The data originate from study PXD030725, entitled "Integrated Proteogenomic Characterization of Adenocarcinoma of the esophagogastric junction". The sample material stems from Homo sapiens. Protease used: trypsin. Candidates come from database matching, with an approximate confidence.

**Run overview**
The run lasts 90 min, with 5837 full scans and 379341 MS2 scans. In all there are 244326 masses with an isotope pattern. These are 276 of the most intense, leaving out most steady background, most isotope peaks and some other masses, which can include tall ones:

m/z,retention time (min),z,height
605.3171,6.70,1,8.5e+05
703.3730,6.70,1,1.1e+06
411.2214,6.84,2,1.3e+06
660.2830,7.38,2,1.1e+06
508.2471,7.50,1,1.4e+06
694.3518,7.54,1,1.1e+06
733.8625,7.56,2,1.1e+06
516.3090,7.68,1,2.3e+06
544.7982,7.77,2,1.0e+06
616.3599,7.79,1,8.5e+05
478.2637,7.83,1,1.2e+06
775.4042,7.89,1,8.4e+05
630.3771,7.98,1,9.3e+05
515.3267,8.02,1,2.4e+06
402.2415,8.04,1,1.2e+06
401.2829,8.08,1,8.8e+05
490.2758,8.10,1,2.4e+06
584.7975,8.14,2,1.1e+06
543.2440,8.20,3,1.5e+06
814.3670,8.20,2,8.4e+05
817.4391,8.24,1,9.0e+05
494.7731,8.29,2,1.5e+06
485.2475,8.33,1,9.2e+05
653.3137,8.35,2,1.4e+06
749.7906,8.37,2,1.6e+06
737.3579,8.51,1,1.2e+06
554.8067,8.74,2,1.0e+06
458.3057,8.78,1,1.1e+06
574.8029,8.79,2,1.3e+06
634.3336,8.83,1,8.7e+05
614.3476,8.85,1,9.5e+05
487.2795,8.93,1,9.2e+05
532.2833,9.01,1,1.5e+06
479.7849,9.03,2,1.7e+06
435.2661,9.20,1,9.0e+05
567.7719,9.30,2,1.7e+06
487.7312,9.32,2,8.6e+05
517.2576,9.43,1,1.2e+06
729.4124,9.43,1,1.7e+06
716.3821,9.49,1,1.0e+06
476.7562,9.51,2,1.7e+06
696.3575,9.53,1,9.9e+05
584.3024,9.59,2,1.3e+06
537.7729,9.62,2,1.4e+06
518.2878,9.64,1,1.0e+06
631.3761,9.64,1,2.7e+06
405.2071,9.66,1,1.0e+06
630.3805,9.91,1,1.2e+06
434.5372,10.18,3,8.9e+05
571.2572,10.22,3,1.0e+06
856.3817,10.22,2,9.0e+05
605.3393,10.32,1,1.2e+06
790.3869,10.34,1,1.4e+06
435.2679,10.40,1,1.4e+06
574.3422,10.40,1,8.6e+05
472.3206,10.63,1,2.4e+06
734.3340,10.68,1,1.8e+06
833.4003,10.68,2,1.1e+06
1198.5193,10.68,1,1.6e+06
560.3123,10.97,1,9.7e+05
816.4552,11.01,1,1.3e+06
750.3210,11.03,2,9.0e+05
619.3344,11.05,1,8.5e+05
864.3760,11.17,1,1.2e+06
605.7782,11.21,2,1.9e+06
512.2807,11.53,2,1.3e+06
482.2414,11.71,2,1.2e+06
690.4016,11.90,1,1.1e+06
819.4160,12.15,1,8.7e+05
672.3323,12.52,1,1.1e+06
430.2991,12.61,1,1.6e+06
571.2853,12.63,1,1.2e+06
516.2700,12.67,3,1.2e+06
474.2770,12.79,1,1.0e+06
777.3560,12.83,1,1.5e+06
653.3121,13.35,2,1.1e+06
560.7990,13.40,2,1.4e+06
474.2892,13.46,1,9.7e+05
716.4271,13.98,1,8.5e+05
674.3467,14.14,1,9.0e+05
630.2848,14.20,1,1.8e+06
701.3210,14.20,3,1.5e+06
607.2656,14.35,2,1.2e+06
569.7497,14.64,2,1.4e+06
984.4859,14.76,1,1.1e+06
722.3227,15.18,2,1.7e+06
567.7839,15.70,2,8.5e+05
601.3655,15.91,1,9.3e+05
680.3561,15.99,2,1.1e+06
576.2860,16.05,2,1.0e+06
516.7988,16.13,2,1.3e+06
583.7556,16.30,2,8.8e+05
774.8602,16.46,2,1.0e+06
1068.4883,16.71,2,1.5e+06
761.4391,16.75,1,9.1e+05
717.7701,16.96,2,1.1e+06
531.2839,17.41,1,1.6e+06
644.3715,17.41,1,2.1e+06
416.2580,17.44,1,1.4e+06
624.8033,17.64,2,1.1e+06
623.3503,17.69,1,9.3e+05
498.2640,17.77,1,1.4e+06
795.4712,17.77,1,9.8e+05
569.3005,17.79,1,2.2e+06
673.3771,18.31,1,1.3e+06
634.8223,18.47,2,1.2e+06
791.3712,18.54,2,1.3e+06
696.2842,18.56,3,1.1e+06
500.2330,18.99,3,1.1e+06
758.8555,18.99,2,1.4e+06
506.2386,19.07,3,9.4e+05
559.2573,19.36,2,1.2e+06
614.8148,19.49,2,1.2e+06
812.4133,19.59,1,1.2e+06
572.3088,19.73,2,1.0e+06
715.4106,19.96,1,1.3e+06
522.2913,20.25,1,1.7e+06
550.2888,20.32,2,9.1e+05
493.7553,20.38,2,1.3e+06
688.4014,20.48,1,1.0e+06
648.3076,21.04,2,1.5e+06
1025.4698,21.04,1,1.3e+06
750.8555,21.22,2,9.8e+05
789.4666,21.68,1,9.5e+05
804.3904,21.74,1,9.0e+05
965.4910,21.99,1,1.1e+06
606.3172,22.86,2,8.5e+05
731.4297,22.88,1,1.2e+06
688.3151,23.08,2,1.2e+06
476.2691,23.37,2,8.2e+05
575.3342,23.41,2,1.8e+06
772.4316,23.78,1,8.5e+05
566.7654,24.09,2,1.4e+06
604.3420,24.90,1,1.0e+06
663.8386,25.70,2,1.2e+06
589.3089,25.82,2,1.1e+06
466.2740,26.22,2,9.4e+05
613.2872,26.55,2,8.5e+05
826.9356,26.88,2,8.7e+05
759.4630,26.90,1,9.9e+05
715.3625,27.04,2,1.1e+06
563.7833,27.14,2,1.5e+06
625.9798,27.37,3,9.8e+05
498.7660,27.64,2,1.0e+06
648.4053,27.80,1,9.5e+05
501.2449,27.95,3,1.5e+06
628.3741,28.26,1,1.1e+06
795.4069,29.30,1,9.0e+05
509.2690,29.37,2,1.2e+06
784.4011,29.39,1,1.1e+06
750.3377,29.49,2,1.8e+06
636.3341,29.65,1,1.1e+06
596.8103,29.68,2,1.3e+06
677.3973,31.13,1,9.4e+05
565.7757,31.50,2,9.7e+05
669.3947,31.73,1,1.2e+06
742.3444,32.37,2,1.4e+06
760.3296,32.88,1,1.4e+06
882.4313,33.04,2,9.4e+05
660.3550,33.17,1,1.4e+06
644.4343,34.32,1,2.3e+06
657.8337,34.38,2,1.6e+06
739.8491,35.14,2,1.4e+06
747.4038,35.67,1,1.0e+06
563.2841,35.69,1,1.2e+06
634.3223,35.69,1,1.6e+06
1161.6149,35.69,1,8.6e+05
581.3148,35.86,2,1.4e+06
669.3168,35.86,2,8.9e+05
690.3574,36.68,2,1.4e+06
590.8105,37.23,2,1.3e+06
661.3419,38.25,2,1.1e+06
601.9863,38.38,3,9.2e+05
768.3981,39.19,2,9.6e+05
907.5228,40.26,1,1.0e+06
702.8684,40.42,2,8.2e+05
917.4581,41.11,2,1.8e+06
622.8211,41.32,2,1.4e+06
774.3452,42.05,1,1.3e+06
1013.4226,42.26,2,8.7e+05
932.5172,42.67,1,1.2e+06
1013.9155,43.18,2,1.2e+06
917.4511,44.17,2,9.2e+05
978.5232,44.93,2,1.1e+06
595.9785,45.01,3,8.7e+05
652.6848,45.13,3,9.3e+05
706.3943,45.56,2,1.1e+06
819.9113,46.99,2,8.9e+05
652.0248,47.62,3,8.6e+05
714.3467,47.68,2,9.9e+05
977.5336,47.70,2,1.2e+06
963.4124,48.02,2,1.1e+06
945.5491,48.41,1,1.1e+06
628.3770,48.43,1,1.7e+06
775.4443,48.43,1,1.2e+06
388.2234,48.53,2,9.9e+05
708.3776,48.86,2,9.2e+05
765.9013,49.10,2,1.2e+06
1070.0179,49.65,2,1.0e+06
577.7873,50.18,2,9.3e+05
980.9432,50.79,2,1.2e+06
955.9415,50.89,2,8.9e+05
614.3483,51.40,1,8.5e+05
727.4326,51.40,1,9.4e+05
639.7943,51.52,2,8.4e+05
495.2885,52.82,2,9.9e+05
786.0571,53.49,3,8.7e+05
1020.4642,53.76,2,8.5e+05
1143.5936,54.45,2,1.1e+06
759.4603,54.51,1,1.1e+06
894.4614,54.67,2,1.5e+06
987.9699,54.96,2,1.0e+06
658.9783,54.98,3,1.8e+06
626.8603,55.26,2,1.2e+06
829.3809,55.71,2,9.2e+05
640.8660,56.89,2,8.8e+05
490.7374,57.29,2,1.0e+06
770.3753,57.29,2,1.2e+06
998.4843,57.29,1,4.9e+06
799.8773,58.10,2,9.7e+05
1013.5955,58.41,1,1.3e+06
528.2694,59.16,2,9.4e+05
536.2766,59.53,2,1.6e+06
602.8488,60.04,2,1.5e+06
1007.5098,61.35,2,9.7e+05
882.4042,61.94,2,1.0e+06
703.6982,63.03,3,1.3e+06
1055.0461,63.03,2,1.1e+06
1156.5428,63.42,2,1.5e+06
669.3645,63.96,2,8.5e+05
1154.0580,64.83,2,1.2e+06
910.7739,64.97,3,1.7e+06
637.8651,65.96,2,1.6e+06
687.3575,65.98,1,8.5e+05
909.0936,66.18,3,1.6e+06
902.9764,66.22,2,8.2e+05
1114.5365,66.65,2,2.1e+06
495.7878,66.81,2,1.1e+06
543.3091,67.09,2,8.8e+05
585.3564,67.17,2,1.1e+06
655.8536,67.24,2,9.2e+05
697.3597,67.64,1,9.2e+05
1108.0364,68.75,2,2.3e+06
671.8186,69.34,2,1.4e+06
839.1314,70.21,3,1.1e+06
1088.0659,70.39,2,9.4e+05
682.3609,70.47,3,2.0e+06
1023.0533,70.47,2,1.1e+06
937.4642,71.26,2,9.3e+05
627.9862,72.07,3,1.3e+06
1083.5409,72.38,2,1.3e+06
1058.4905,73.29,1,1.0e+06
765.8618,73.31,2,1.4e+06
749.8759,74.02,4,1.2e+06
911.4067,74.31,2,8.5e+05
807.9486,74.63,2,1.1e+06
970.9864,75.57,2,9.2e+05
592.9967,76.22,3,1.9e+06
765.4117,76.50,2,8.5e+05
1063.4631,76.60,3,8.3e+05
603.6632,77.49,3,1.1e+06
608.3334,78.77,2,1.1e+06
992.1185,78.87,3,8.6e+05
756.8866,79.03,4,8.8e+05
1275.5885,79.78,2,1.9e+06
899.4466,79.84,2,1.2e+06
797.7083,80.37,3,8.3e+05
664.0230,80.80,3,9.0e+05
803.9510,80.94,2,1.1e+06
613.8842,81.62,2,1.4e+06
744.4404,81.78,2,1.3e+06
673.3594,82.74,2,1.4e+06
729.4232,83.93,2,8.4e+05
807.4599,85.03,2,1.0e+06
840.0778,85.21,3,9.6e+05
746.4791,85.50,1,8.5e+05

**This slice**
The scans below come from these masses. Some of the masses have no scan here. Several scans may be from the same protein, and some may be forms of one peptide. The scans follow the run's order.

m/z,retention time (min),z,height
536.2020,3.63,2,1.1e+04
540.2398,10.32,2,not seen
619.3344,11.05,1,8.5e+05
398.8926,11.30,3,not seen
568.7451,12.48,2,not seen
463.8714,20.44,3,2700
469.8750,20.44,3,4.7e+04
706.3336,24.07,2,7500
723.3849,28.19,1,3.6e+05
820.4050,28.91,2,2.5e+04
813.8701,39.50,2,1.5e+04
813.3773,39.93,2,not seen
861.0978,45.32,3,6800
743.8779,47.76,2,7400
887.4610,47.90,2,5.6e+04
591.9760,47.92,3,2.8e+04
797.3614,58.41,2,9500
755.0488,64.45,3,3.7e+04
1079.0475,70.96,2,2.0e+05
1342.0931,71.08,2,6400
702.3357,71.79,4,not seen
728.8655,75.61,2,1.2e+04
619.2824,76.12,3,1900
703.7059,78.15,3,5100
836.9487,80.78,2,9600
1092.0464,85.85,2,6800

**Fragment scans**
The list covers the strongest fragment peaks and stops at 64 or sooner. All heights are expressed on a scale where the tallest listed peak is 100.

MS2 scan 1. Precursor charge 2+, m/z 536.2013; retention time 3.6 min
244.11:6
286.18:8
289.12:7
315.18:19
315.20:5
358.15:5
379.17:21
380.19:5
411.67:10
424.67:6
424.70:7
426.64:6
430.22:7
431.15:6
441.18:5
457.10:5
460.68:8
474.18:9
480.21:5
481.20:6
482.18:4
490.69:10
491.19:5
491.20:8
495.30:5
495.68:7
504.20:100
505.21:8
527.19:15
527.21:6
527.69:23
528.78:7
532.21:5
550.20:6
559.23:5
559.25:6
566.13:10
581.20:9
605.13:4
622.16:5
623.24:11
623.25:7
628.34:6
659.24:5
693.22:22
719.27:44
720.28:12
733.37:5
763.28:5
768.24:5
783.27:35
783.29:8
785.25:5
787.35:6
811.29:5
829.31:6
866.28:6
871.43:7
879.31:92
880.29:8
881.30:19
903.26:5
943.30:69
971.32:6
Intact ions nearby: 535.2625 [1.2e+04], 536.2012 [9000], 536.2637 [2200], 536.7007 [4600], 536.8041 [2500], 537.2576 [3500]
Fragment ions: y_3-CH4SO at 315.18, b_3-H2O at 431.15, parent-CH4SO²⁺ at 504.20, parent-H2O²⁺ at 527.19, parent-NH3²⁺ at 527.69, y_5-CH4SO at 559.25, y_5 at 623.24, b_5 at 693.22, y_6 at 783.27, y_7-CH4SO at 879.31, y_7 at 943.30
ID: KC[+57.0215]C[+57.0215]EDGM[+15.9949]R
Probability: 0.99
From: Complement C3 (C3, P01024)

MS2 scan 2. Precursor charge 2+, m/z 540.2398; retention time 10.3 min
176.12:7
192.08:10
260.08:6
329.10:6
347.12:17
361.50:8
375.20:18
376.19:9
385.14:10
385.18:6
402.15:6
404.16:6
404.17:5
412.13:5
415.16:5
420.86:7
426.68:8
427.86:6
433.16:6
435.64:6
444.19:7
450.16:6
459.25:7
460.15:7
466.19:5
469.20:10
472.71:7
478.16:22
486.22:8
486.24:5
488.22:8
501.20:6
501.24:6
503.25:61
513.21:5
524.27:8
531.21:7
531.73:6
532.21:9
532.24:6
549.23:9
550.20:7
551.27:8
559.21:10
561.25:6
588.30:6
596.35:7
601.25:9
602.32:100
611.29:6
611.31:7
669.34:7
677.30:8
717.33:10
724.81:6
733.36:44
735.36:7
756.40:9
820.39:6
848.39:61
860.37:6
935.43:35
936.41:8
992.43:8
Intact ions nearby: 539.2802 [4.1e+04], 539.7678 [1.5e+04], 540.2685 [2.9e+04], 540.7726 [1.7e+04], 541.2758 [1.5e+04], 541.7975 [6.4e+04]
Fragment ions: b_4-H2O at 329.10, b_4 at 347.12, y_3 at 375.20, a_5 at 450.16, b_5-H2O at 460.15, b_5 at 478.16, y_4-NH3 at 486.24, y_4 at 503.25, parent-NH3²⁺ at 531.73, parent-NH3²⁺ M+1 at 532.24, b_6-H2O at 559.21, y_5 at 602.32, y_6 at 733.36, y_7 at 848.39, y_8 at 935.43, y_9 at 992.43
ID: SGSDMVQAER
Probability: 0.99
From: Complement C3 (C3, P01024)

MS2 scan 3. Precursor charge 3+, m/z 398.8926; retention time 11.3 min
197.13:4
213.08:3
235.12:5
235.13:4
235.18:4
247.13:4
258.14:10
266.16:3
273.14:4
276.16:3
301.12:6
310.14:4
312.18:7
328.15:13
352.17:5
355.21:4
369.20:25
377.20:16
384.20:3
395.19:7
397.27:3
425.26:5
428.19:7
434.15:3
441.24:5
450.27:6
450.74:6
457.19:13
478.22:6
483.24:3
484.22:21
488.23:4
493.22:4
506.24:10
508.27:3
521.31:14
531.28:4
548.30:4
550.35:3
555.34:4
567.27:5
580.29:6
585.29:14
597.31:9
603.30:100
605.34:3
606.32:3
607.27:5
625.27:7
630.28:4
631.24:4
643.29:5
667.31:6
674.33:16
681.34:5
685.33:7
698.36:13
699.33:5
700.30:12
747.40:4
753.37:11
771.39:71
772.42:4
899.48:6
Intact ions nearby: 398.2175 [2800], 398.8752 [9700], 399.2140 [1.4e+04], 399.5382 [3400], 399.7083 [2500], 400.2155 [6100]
Fragment ions: int. T[-18.0106]I at 197.13, y_2-H2O at 258.14, y_2 at 276.16, int. PET-H2O at 310.14, int. PET at 328.15, y_3 at 377.20, int. PAPE at 395.19, y_8-H2O²⁺ at 441.24, int. PETE at 457.19, y_4-H2O at 488.23, y_4 at 506.24, y_10²⁺ at 548.30, y_5-H2O at 585.29, y_5 at 603.30, int. PAPETE at 625.27, y_6 at 674.33, y_7-H2O at 753.37, y_7 at 771.39, y_8 at 899.48
ID: VT[-18.0106]IKPAPETEK
Probability: 0.85
Other candidates: something else 0.15
From: Complement C3 (C3, P01024)

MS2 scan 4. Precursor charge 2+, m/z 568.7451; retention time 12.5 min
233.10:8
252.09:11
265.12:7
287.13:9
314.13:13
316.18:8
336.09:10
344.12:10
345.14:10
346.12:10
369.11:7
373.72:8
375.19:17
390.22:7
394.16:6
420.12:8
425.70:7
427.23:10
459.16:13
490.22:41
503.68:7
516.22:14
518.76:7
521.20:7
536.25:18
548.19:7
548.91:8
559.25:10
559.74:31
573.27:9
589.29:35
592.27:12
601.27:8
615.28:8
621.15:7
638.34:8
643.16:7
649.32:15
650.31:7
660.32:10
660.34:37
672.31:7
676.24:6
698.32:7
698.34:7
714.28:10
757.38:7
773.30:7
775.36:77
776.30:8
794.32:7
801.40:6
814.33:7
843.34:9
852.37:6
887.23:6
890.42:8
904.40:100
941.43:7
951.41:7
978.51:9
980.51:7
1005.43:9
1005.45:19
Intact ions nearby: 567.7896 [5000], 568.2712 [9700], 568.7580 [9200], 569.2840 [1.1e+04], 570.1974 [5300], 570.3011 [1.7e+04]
Fragment ions: b_2 at 233.10, y_2-NH3 at 287.13, b_3-H2O at 344.12, int. TED at 346.12, b_4-H2O at 459.16, y_4 at 490.22, b_5 at 548.19, parent-H2O²⁺ at 559.74, y_5 at 589.29, y_6 at 660.34, y_7 at 775.36, y_8 at 904.40, y_9 at 1005.45
ID: MTEDAVDAER
Probability: 0.99
From: Complement C3 (C3, P01024)

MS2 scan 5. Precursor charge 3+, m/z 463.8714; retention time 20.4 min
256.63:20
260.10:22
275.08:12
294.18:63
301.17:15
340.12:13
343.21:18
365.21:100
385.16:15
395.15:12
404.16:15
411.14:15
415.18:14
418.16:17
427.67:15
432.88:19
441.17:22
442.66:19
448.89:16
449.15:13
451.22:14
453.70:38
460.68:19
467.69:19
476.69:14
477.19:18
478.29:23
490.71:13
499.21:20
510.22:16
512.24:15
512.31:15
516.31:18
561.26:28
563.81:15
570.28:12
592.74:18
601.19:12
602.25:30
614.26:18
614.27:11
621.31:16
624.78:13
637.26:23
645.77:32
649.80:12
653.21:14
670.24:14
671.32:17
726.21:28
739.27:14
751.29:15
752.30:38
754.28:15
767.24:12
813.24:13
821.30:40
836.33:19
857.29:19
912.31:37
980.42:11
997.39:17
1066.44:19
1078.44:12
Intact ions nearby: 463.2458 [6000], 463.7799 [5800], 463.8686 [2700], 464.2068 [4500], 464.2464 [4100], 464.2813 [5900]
Fragment ions: y_2 at 294.18, y_3 at 365.21, int. SHSE at 441.17, y_4 at 478.29, y_10²⁺ at 602.25, y_5-NH3 at 621.31, b_6 at 637.26, y_11²⁺ at 645.77, b_8 at 912.31, y_9 at 1066.44, b_10-H2O at 1078.44
ID: VSHSED[-18.0106]DC[+57.0215]LAFK
Probability: 0.30
Other candidates: VSHS[-18.0106]EDDC[+57.0215]LAFK 0.25; VSHSE[-18.0106]DDC[+57.0215]LAFK 0.15; VSHSEDD[-18.0106]C[+57.0215]LAFK 0.15
Localization is not certain.
From: Complement C3 (C3, P01024)

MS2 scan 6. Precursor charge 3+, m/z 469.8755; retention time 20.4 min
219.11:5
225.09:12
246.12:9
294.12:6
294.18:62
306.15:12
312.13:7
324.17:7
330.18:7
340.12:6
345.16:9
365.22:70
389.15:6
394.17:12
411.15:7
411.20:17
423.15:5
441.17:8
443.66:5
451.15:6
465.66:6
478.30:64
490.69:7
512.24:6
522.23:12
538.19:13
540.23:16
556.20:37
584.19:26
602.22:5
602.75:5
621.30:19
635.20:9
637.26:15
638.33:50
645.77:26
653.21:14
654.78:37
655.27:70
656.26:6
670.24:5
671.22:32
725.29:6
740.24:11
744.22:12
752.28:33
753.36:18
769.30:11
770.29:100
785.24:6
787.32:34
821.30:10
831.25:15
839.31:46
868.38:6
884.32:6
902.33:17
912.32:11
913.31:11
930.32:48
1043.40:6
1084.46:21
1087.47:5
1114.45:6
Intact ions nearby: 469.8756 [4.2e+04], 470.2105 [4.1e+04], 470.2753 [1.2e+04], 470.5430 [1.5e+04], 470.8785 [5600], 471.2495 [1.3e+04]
Fragment ions: int. AF at 219.11, int. SHS-H2O at 294.12, y_2 at 294.18, b_3-H2O at 306.15, int. SHS at 312.13, b_3 at 324.17, int. C[+57.0215]LA at 345.16, y_3 at 365.22, int. DC[+57.0215]L at 389.15, b_4 at 411.20, int. SHSE at 441.17, b_8²⁺ at 465.66, y_4 at 478.30, a_5 at 512.24, b_5-H2O at 522.23, b_5 at 540.23, y_10-NH3²⁺ at 602.75, y_5-NH3 at 621.30, b_6-H2O at 637.26, y_5 at 638.33, y_11-H2O²⁺ at 645.77, y_11²⁺ at 654.78, b_6 at 655.27, b_7-H2O at 752.28, y_6 at 753.36, b_7 at 770.29, y_7 at 868.38, a_8 at 902.33, b_8-H2O at 912.32, b_8 at 930.32, b_9 at 1043.40, y_9 at 1084.46, b_10 at 1114.45
ID: VSHSEDDC[+57.0215]LAFK
Probability: 0.99
From: Complement C3 (C3, P01024)

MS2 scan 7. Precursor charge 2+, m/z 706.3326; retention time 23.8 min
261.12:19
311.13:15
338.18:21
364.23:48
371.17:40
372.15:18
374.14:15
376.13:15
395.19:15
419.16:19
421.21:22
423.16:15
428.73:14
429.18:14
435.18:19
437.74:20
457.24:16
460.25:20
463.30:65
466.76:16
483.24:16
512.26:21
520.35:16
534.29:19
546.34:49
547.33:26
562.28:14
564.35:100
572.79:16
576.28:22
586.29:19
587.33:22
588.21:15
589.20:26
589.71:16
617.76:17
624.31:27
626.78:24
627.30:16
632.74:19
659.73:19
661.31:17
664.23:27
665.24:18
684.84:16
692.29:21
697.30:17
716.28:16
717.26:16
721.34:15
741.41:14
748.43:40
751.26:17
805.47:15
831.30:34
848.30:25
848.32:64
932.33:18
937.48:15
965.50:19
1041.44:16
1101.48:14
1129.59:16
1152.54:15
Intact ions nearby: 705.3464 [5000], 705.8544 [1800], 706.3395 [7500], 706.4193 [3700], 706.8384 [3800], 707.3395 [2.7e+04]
Fragment ions: y_2 at 261.12, b_3 at 364.23, y_3-H2O at 372.15, y_4-H2O at 429.18, b_4 at 463.30, b_9²⁺ at 483.24, b_5-H2O at 546.34, b_5 at 564.35, b_11²⁺ at 576.28, y_5-H2O at 589.20, y_6 at 664.23, b_7 at 748.43, y_7 at 751.26, b_8 at 805.47, y_8-NH3 at 831.30, y_8 at 848.32, y_9-NH3 at 932.33, a_9 at 937.48, b_9 at 965.50
ID: HLIVTPSGC[+57.0215]GEQN
Probability: 0.99
From: Complement C3 (C3, P01024)

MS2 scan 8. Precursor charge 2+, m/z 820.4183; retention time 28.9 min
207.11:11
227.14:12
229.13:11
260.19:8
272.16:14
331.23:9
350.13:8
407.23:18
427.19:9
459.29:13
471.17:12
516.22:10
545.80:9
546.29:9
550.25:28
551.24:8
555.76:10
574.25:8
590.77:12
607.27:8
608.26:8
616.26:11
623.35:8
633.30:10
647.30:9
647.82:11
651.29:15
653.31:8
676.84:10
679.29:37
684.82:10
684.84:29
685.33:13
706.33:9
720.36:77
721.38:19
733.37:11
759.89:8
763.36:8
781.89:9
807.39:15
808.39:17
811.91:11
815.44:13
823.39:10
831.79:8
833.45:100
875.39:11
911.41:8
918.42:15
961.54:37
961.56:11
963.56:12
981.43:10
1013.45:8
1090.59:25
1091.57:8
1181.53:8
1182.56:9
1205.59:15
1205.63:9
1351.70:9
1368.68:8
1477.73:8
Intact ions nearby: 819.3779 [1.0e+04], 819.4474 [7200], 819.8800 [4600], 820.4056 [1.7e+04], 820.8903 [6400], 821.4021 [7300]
Fragment ions: y_2 at 260.19, b_3 at 272.16, y_3 at 331.23, int. AYD at 350.13, y_4 at 459.29, y_9²⁺ at 545.80, b_5 at 550.25, b_6 at 679.29, y_11²⁺ at 684.84, y_12²⁺ at 720.36, b_7 at 807.39, parent-NH3²⁺ at 811.91, y_7 at 833.45, y_8 at 961.54, y_9 at 1090.59, b_10 at 1181.53, y_10 at 1205.63, y_11 at 1368.68
ID: SLAYDEKPNYQALK
Probability: 0.99
From: Serine/threonine-protein kinase VRK2 (VRK2, Q86Y07)

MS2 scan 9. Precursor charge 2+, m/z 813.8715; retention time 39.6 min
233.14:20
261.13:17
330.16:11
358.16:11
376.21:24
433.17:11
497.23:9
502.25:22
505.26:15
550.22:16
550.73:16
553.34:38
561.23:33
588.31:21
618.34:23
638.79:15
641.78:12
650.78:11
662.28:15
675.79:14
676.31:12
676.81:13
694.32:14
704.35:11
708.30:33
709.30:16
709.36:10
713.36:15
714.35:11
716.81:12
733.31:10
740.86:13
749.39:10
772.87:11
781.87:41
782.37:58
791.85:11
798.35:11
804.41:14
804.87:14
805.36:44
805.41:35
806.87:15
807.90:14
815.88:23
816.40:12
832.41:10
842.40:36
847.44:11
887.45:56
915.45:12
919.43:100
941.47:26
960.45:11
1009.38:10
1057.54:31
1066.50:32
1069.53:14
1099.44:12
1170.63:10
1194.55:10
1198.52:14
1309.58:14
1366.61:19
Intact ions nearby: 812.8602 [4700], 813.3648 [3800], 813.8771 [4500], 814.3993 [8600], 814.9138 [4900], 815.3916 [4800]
Fragment ions: a_2 at 233.14, b_2 at 261.13, y_4 at 376.21, b_4 at 433.17, b_5-CH4SO at 497.23, y_5 at 505.26, b_5 at 561.23, y_6 at 618.34, b_6 at 708.30, parent-CH4SO²⁺ at 781.87, parent-CH4SO²⁺ M+1 at 782.37, y_8 at 804.41, parent-H2O²⁺ at 804.87, parent-NH3²⁺ at 805.36, y_9 at 919.43, b_9 at 1009.38, y_10 at 1066.50, y_11 at 1194.55, y_12 at 1309.58, y_13 at 1366.61
ID: M[+15.9949]LGDQFN[+0.9840]GELEASAK
Probability: 0.99
From: Bcl-2-like protein 15 (BCL2L15, Q5TBC7)

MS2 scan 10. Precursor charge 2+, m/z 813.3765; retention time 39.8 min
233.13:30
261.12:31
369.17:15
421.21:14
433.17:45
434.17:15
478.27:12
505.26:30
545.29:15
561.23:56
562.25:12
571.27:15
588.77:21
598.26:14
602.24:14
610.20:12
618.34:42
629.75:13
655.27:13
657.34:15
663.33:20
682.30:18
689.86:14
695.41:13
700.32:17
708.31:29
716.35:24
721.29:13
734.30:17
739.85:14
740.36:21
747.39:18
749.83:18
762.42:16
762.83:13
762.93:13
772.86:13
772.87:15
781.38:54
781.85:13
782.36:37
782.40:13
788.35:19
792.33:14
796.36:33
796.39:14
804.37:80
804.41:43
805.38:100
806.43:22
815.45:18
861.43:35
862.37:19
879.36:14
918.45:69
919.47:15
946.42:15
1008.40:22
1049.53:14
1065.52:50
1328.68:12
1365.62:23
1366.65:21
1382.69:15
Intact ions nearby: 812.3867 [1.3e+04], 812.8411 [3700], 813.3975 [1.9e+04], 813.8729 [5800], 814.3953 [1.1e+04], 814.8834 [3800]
Compared with scan 9, this peptide measures about 0.99 Da lighter. Recurring here: scan 9's b_2, b_4, b_5, b_6, y_5, y_6 and y_8. Moved by the same mass: scan 9's b_9 to 1008.40, y_9 to 918.45, y_10 to 1065.52, y_13 to 1365.62.
Fragment ions: a_2 at 233.13, b_2 at 261.12, b_4 at 433.17, y_5 at 505.26, b_5 at 561.23, y_11-NH3²⁺ at 588.77, y_6 at 618.34, b_6 at 708.31, y_14²⁺ at 739.85, y_7 at 747.39, parent-CH4SO²⁺ at 781.38, parent-H2O²⁺ at 804.37, y_8 at 804.41, b_8 at 879.36, y_9 at 918.45, b_9 at 1008.40, y_10 at 1065.52, y_13 at 1365.62
ID: M[+15.9949]LGDQFNGELEASAK
Probability: 0.99
From: Bcl-2-like protein 15 (BCL2L15, Q5TBC7)

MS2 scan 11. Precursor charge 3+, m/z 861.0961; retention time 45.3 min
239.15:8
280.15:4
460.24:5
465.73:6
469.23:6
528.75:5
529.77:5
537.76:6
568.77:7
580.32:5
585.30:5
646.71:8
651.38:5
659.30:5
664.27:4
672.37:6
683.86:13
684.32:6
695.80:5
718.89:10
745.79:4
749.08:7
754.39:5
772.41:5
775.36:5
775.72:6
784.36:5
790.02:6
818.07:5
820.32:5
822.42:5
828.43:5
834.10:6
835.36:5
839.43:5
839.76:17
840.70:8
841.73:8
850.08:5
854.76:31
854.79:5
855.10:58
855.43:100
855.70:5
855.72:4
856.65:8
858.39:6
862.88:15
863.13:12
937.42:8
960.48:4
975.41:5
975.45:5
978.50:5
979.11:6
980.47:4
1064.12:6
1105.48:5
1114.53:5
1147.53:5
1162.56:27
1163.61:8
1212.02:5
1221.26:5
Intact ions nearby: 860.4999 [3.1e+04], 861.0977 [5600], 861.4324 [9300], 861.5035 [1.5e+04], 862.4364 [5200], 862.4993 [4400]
Fragment ions: nothing assigned
ID: no peptide assigned

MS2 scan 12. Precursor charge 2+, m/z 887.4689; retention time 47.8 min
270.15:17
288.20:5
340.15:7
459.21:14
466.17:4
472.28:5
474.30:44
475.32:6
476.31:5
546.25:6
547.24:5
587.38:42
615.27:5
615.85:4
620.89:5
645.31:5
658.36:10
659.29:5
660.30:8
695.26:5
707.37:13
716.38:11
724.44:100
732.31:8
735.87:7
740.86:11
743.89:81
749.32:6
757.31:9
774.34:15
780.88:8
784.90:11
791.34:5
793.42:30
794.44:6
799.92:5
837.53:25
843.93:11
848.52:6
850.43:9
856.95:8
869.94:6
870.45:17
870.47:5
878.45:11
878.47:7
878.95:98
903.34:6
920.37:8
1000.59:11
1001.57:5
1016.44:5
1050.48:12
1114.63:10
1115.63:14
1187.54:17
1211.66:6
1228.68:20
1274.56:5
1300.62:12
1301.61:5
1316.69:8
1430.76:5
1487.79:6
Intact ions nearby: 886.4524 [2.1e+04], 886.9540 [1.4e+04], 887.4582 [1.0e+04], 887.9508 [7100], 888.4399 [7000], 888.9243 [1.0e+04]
Fragment ions: b_3-H2O at 270.15, y_2 at 288.20, b_5 at 459.21, y_4 at 474.30, b_6 at 546.25, y_5 at 587.38, y_11²⁺ at 658.36, b_7 at 660.30, y_6 at 724.44, y_13²⁺ at 743.89, b_8-NH3 at 757.31, b_8 at 774.34, y_14-NH3²⁺ at 784.90, y_14²⁺ at 793.42, y_7 at 837.53, y_15²⁺ at 843.93, parent-H2O²⁺ at 878.47, parent-NH3²⁺ at 878.95, b_9-NH3 at 920.37, y_8 at 1000.59, b_10 at 1050.48, y_9 at 1114.63, b_11 at 1187.54, y_10-NH3 at 1211.66, y_10 at 1228.68, b_12 at 1300.62
ID: STVGNSNNYLHLSVLR
Probability: 0.99
From: Complement C3 (C3, P01024)

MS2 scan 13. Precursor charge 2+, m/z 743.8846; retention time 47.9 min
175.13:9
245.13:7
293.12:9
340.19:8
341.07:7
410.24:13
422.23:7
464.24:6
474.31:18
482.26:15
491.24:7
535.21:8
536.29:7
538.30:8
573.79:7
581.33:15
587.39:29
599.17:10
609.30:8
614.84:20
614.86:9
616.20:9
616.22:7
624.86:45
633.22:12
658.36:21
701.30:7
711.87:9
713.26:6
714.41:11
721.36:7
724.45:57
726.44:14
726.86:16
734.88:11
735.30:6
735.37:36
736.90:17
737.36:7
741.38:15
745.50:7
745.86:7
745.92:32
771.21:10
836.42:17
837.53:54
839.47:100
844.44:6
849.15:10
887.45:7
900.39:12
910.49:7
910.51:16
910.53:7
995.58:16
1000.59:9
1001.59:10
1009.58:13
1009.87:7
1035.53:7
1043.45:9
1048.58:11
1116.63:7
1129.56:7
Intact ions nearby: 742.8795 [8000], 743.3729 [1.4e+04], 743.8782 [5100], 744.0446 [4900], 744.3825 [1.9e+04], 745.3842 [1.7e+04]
Relative to scan 12, this peptide measures about 287.17 Da lighter. Recurring here: that scan's y_4, y_5, y_6, y_7, y_8 and y_11²⁺.
Fragment ions: y_4 at 474.31, y_5 at 587.39, y_10²⁺ at 614.84, b_6-NH3 at 633.22, y_11²⁺ at 658.36, y_6 at 724.45, parent-H2O²⁺ at 734.88, parent-NH3²⁺ at 735.37, y_7 at 837.53, b_8 at 900.39, y_8 at 1000.59, y_8 M+1 at 1001.59
ID: GNSNNYLHLSVLR
Probability: 0.99
From: Complement C3 (C3, P01024)

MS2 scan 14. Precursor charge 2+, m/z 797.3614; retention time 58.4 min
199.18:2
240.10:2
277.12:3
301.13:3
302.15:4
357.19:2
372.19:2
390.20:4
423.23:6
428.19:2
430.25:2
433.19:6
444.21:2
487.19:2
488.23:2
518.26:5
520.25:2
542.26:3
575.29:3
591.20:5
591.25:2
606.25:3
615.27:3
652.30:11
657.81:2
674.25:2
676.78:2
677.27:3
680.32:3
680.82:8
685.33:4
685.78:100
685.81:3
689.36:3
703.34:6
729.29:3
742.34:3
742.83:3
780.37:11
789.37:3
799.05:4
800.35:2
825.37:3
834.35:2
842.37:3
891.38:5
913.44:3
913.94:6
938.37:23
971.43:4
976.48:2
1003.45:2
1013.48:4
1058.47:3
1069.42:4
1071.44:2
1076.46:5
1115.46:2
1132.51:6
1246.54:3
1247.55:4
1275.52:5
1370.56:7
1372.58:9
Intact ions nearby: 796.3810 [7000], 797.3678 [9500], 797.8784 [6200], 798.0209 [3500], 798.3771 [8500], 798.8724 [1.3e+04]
Fragment ions: b_2 at 277.12, b_3-H2O at 372.19, b_3 at 390.20, y_4-H2O at 444.21, b_4 at 518.26, b_5 at 575.29, y_5 at 591.25, b_6-H2O at 685.33, b_6 at 703.34, b_7-H2O at 742.34, b_8-NH3 at 800.35, y_7 at 834.35, y_8 at 891.38, b_9 at 1003.45, y_10 at 1076.46, b_10-NH3 at 1115.46, b_10 at 1132.51, b_11 at 1246.54, b_11 M+1 at 1247.55
ID: EFIQGQGGWENLES
Probability: 0.99
From: Bcl-2-like protein 15 (BCL2L15, Q5TBC7)

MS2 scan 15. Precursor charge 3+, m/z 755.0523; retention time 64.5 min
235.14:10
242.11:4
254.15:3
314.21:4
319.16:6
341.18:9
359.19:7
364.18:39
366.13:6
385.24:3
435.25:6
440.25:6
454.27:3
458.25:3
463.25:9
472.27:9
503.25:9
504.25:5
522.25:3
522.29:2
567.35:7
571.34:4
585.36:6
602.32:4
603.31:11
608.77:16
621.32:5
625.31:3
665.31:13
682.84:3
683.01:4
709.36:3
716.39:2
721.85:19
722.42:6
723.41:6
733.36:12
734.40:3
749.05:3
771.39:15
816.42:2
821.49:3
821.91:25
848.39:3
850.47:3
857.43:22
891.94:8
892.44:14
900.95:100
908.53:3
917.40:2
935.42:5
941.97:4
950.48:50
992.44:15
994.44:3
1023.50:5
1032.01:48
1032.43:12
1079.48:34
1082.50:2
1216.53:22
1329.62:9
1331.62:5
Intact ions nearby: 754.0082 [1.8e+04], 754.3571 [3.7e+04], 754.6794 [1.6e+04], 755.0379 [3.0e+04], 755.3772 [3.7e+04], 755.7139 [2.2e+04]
Relative to scan 2, the neutral mass is about 1183.67 Da heavier. Shared peaks include that scan's y_4, y_5, y_6, y_7, y_8 and y_9.
Fragment ions: int. TVI at 314.21, b_3 at 364.18, int. ATVI at 385.24, a_4 at 435.25, b_4 at 463.25, y_4 at 503.25, y_5 at 602.32, b_6-H2O at 603.31, y_11²⁺ at 608.77, b_6 at 621.32, y_12²⁺ at 665.31, y_13²⁺ at 721.85, y_6 at 733.36, parent-H2O³⁺ at 749.05, y_14²⁺ at 771.39, y_15²⁺ at 821.91, y_7 at 848.39, y_16²⁺ at 857.43, y_17-H2O²⁺ at 891.94, y_17-H2O²⁺ M+1 at 892.44, y_17²⁺ at 900.95, y_8 at 935.42, y_18-NH3²⁺ at 941.97, y_18²⁺ at 950.48, y_9 at 992.44, y_19-NH3²⁺ at 1023.50, y_19²⁺ at 1032.01, y_10 at 1079.48, y_11 at 1216.53, y_12 at 1329.62
ID: SLYVSATVILHSGSDMVQAER
Probability: 0.99
From: Complement C3 (C3, P01024)

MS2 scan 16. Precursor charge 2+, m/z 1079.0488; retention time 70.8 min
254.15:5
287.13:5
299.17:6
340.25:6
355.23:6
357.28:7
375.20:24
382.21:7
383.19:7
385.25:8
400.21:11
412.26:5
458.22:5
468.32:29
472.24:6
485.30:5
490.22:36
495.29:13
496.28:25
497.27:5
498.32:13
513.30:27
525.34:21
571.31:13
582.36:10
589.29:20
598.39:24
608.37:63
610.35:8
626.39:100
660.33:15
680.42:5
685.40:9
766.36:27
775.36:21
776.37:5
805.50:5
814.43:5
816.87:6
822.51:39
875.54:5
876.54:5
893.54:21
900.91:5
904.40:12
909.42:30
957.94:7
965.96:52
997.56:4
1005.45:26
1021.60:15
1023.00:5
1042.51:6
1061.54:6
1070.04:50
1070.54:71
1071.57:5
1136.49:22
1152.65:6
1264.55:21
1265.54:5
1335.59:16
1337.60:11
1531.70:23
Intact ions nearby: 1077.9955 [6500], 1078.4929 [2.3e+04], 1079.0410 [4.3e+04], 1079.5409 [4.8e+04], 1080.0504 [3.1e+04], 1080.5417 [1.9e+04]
Against scan 4, the neutral mass is about 1020.61 Da heavier. Shared peaks include that scan's y_4, y_5, y_6, y_7, y_8 and y_9.
Fragment ions: y_2-NH3 at 287.13, int. LLQ at 355.23, y_3 at 375.20, int. LLQG at 412.26, b_4 at 468.32, y_4 at 490.22, b_5 at 525.34, y_5 at 589.29, a_6 at 598.39, b_6-H2O at 608.37, b_6 at 626.39, y_6 at 660.33, y_14²⁺ at 766.36, y_7 at 775.36, y_15²⁺ at 816.87, b_8 at 822.51, b_9-H2O at 875.54, b_9-H2O M+1 at 876.54, b_9 at 893.54, y_17-NH3²⁺ at 900.91, y_8 at 904.40, y_17²⁺ at 909.42, y_18²⁺ at 965.96, y_9 at 1005.45, b_10 at 1021.60, parent-H2O²⁺ at 1070.04, parent-NH3²⁺ at 1070.54, y_10 at 1136.49, b_11 at 1152.65, y_11 at 1264.55, y_12 at 1335.59, y_14 at 1531.70
ID: ILLQGTPVAQMTEDAVDAER
Probability: 0.99
From: Complement C3 (C3, P01024)

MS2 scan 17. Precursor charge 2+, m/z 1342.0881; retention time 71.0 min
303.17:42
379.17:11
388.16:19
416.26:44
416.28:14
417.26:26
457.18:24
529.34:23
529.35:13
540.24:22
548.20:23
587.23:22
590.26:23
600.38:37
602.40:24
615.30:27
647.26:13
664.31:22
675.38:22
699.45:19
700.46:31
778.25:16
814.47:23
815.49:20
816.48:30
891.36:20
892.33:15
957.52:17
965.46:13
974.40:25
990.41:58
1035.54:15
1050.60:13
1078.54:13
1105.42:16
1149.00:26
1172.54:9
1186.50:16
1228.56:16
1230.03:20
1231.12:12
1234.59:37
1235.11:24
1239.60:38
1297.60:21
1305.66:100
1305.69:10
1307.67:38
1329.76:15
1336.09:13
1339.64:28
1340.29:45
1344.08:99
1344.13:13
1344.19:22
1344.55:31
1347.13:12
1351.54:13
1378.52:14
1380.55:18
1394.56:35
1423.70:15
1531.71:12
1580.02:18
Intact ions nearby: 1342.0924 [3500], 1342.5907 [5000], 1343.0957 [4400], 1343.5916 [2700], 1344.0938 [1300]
Fragment ions: y_3 at 303.17, b_3 at 388.16, y_4 at 416.26, y_5 at 529.35, b_4 at 548.20, y_6 at 600.38, b_5 at 647.26, y_7 at 699.45, y_8 at 814.47, b_8 at 990.41, b_9 at 1105.42, y_12 at 1305.66, b_12 at 1378.52
ID: NLC[+57.0215]C[+57.0215]VDEVDSGEPC[+57.0215]SFDVAIIAGR
Probability: 0.99
From: Bcl-2-like protein 15 (BCL2L15, Q5TBC7)

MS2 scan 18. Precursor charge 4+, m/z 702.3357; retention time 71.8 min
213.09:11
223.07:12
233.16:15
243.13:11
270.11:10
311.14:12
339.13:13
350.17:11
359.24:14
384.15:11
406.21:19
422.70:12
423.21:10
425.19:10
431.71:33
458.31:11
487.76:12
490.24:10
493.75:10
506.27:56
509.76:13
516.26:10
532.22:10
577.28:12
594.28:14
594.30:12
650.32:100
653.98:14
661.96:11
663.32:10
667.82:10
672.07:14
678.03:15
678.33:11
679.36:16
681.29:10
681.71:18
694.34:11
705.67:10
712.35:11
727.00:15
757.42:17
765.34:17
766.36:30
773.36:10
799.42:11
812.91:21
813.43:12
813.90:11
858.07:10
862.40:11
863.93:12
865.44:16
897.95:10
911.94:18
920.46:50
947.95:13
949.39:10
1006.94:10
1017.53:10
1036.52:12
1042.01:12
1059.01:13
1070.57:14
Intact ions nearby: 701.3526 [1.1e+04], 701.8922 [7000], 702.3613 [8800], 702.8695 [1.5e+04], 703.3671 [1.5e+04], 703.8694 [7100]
Fragment ions: int. PDG at 270.11, int. NPDG at 384.15, y_8-H2O²⁺ at 422.70, y_8²⁺ at 431.71, y_4 at 506.27, b_5 at 650.32, y_7 at 765.34, y_8 at 862.40, b_14²⁺ at 865.44
ID: [+57.0215]-YFKPGMPFDLMVFVTNPDGSPAYR
Probability: 0.25
Other candidates: something else 0.75
From: Complement C3 (C3, P01024), if the peptide is right

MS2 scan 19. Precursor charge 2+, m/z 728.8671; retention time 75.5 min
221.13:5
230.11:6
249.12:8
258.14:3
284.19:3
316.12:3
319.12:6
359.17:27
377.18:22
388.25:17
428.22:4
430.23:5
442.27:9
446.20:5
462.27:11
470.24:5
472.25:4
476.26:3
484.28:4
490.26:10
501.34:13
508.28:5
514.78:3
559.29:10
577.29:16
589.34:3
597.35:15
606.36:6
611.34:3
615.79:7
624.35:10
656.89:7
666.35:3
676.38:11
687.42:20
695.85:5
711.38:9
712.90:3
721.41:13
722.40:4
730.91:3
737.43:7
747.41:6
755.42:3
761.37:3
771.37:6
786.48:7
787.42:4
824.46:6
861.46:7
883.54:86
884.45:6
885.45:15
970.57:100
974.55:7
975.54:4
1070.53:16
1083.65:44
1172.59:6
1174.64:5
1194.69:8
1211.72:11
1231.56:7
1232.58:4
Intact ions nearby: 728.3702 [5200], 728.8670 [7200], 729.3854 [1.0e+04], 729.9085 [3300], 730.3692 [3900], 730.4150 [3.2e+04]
Fragment ions: y_6-H2O²⁺ at 377.18, y_5 at 611.34, y_9²⁺ at 615.79, y_6 at 771.37, y_7 at 884.45, y_8 at 1070.53
ID: LLC[+57.0215]WLC[+57.0215]TLSYK
Probability: 0.90
From: Protein FAM76A (FAM76A, Q8TAV0) (or a close relative)

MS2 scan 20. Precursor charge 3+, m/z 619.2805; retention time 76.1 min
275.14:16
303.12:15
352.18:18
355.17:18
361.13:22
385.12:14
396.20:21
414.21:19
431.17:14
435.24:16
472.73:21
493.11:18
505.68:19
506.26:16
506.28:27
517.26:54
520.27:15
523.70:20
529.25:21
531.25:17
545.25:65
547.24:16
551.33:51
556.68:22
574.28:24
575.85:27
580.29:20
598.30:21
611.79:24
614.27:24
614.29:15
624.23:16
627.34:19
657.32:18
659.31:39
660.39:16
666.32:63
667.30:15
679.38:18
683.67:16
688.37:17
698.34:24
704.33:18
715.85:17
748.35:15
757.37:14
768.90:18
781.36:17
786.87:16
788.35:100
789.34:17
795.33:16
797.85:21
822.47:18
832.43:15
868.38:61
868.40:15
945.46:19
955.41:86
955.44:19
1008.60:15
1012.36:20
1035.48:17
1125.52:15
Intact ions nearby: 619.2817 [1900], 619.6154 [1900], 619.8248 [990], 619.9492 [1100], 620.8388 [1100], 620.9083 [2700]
Fragment ions: b_3-H2O at 396.20, b_3 at 414.21, a_4 at 517.26, b_9-H2O²⁺ at 529.25, b_4 at 545.25, y_5 at 666.32, y_6 at 781.36, b_6 at 788.35, y_7 at 868.38, y_8 at 955.41, y_10 at 1125.52
ID: HYLMWGLSSDFWGEK
Probability: 0.99
From: Complement C3 (C3, P01024)

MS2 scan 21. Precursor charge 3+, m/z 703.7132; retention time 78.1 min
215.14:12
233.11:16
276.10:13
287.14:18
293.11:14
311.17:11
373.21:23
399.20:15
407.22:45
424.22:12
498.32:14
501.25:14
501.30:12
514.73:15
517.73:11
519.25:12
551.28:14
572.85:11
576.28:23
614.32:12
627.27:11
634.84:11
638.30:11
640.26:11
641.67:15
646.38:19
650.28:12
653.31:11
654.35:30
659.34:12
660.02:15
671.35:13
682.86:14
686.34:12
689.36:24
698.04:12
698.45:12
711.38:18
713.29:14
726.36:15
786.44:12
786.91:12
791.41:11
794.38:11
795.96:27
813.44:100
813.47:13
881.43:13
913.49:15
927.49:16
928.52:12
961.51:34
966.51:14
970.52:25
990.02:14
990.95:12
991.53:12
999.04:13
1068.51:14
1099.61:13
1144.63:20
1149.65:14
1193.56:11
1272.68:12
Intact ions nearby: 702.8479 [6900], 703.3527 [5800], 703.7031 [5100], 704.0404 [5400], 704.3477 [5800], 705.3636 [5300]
Fragment ions: y_3 at 373.21, y_7²⁺ at 407.22, b_6-H2O at 501.25, y_4 at 501.30, b_6 at 519.25, b_7 at 576.28, y_11²⁺ at 654.35, b_8-H2O at 671.35, b_8 at 689.36, parent-NH3³⁺ at 698.04, y_14²⁺ at 795.96, y_7 at 813.44, y_18-NH3²⁺ at 961.51, y_19-NH3²⁺ at 990.02, y_10 at 1144.63, b_12 at 1149.65
ID: IGSGGFGLIYLAFPTNKPEK
Probability: 0.90
From: Serine/threonine-protein kinase VRK2 (VRK2, Q86Y07)

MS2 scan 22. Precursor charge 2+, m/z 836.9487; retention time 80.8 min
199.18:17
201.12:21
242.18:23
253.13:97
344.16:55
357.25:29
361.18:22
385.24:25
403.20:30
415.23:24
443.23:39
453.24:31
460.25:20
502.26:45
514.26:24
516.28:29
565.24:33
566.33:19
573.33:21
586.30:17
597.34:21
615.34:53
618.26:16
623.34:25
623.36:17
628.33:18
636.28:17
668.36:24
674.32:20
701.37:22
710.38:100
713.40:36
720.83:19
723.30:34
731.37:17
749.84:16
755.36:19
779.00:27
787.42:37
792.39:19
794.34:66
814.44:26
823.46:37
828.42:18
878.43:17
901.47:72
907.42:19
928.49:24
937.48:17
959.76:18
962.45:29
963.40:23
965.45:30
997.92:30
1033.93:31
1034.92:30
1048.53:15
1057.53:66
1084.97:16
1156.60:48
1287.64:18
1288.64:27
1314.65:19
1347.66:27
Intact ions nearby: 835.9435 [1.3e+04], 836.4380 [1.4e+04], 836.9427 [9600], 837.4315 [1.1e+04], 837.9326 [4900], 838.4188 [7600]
Fragment ions: b_2 at 201.12, y_3 at 357.25, y_11²⁺ at 623.34, parent-NH3²⁺ at 828.42, b_8 at 901.47
ID: ISQVTDKEAAC[+57.0215]LPLK
Probability: 0.50
Other candidates: something else 0.50
From: SUMO-specific isopeptidase USPL1 (USPL1, Q5W0Q7), if the peptide is right

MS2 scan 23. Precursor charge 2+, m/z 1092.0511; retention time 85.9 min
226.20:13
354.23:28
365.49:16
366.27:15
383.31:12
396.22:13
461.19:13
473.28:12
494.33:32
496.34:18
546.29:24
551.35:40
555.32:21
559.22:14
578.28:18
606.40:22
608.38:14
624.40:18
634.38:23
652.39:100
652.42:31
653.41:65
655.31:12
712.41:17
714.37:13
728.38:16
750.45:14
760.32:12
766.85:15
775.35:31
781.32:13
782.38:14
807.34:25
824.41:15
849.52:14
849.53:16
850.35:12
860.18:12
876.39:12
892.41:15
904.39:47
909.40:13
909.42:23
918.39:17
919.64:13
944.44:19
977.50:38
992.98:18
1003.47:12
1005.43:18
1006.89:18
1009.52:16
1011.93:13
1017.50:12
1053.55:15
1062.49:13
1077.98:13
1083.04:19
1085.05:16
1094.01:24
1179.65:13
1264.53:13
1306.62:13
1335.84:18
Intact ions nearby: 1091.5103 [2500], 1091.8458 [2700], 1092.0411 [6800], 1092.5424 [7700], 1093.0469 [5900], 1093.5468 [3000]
Fragment ions: b_3 at 366.27, int. PVAQ at 396.22, b_4 at 494.33, b_5 at 551.35, a_6 at 624.40, b_6-H2O at 634.38, b_6 at 652.39, y_7 at 775.35, y_8 at 904.39, y_17²⁺ at 909.42, y_9 at 1005.43, parent-H2O²⁺ at 1083.04, y_11 at 1264.53
ID: [+26.0157]-ILLQGTPVAQMTEDAVDAER
Probability: 0.40
Other candidates: something else 0.60
From: Complement C3 (C3, P01024), if the peptide is right

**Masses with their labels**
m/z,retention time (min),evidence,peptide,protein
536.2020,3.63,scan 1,KC[+57.0215]C[+57.0215]EDGM[+15.9949]R,C3
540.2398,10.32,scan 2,SGSDMVQAER,C3
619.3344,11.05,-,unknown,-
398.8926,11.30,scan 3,VT[-18.0106]IKPAPETEK,C3
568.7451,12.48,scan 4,MTEDAVDAER,C3
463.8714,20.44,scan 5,VSHSED[-18.0106]DC[+57.0215]LAFK (site uncertain),C3
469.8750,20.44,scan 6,VSHSEDDC[+57.0215]LAFK,C3
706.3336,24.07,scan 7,HLIVTPSGC[+57.0215]GEQN,C3
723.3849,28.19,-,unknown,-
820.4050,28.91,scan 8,SLAYDEKPNYQALK,VRK2
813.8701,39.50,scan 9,M[+15.9949]LGDQFN[+0.9840]GELEASAK,BCL2L15
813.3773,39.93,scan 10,M[+15.9949]LGDQFNGELEASAK,BCL2L15
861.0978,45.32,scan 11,unknown,-
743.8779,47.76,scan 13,GNSNNYLHLSVLR,C3
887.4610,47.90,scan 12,STVGNSNNYLHLSVLR,C3
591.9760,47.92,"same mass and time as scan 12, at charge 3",STVGNSNNYLHLSVLR,C3
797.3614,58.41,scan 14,EFIQGQGGWENLES,BCL2L15
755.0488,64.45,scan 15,SLYVSATVILHSGSDMVQAER,C3
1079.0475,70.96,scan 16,ILLQGTPVAQMTEDAVDAER,C3
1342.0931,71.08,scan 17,NLC[+57.0215]C[+57.0215]VDEVDSGEPC[+57.0215]SFDVAIIAGR,BCL2L15
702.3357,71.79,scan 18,[+57.0215]-YFKPGMPFDLMVFVTNPDGSPAYR (only a guess),"C3, if the peptide is right"
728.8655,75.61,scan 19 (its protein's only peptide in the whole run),LLC[+57.0215]WLC[+57.0215]TLSYK,FAM76A (or a close relative) (rests on one peptide)
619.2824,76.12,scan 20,HYLMWGLSSDFWGEK,C3
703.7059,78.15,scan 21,IGSGGFGLIYLAFPTNKPEK,VRK2
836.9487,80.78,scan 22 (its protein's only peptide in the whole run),ISQVTDKEAAC[+57.0215]LPLK (uncertain),"USPL1, if the peptide is right (rests on one peptide)"
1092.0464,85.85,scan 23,[+26.0157]-ILLQGTPVAQMTEDAVDAER (only a guess),"C3, if the peptide is right"

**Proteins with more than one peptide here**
- Scans 1, 2, 3, 4, 5, 6, 7, 12, 13, 15, 16 and 20: 11 peptides of Complement C3 (C3, P01024). These scans cover residues 323-343, 447-462, 692-699, 980-999, 1002-1014, 1365-1375, 1451-1462 and 1601-1615 of its 1663 residues. Scans 18 and 23 may belong here too.
- Scans 8 and 21: 2 peptides of Serine/threonine-protein kinase VRK2 (VRK2, Q86Y07). These scans cover residues 35-54 and 297-310 of its 508 residues.
- Scans 9, 10, 14 and 17: 3 peptides of Bcl-2-like protein 15 (BCL2L15, Q5TBC7). These scans cover residues 33-56, 59-73 and 150-163 of its 163 residues.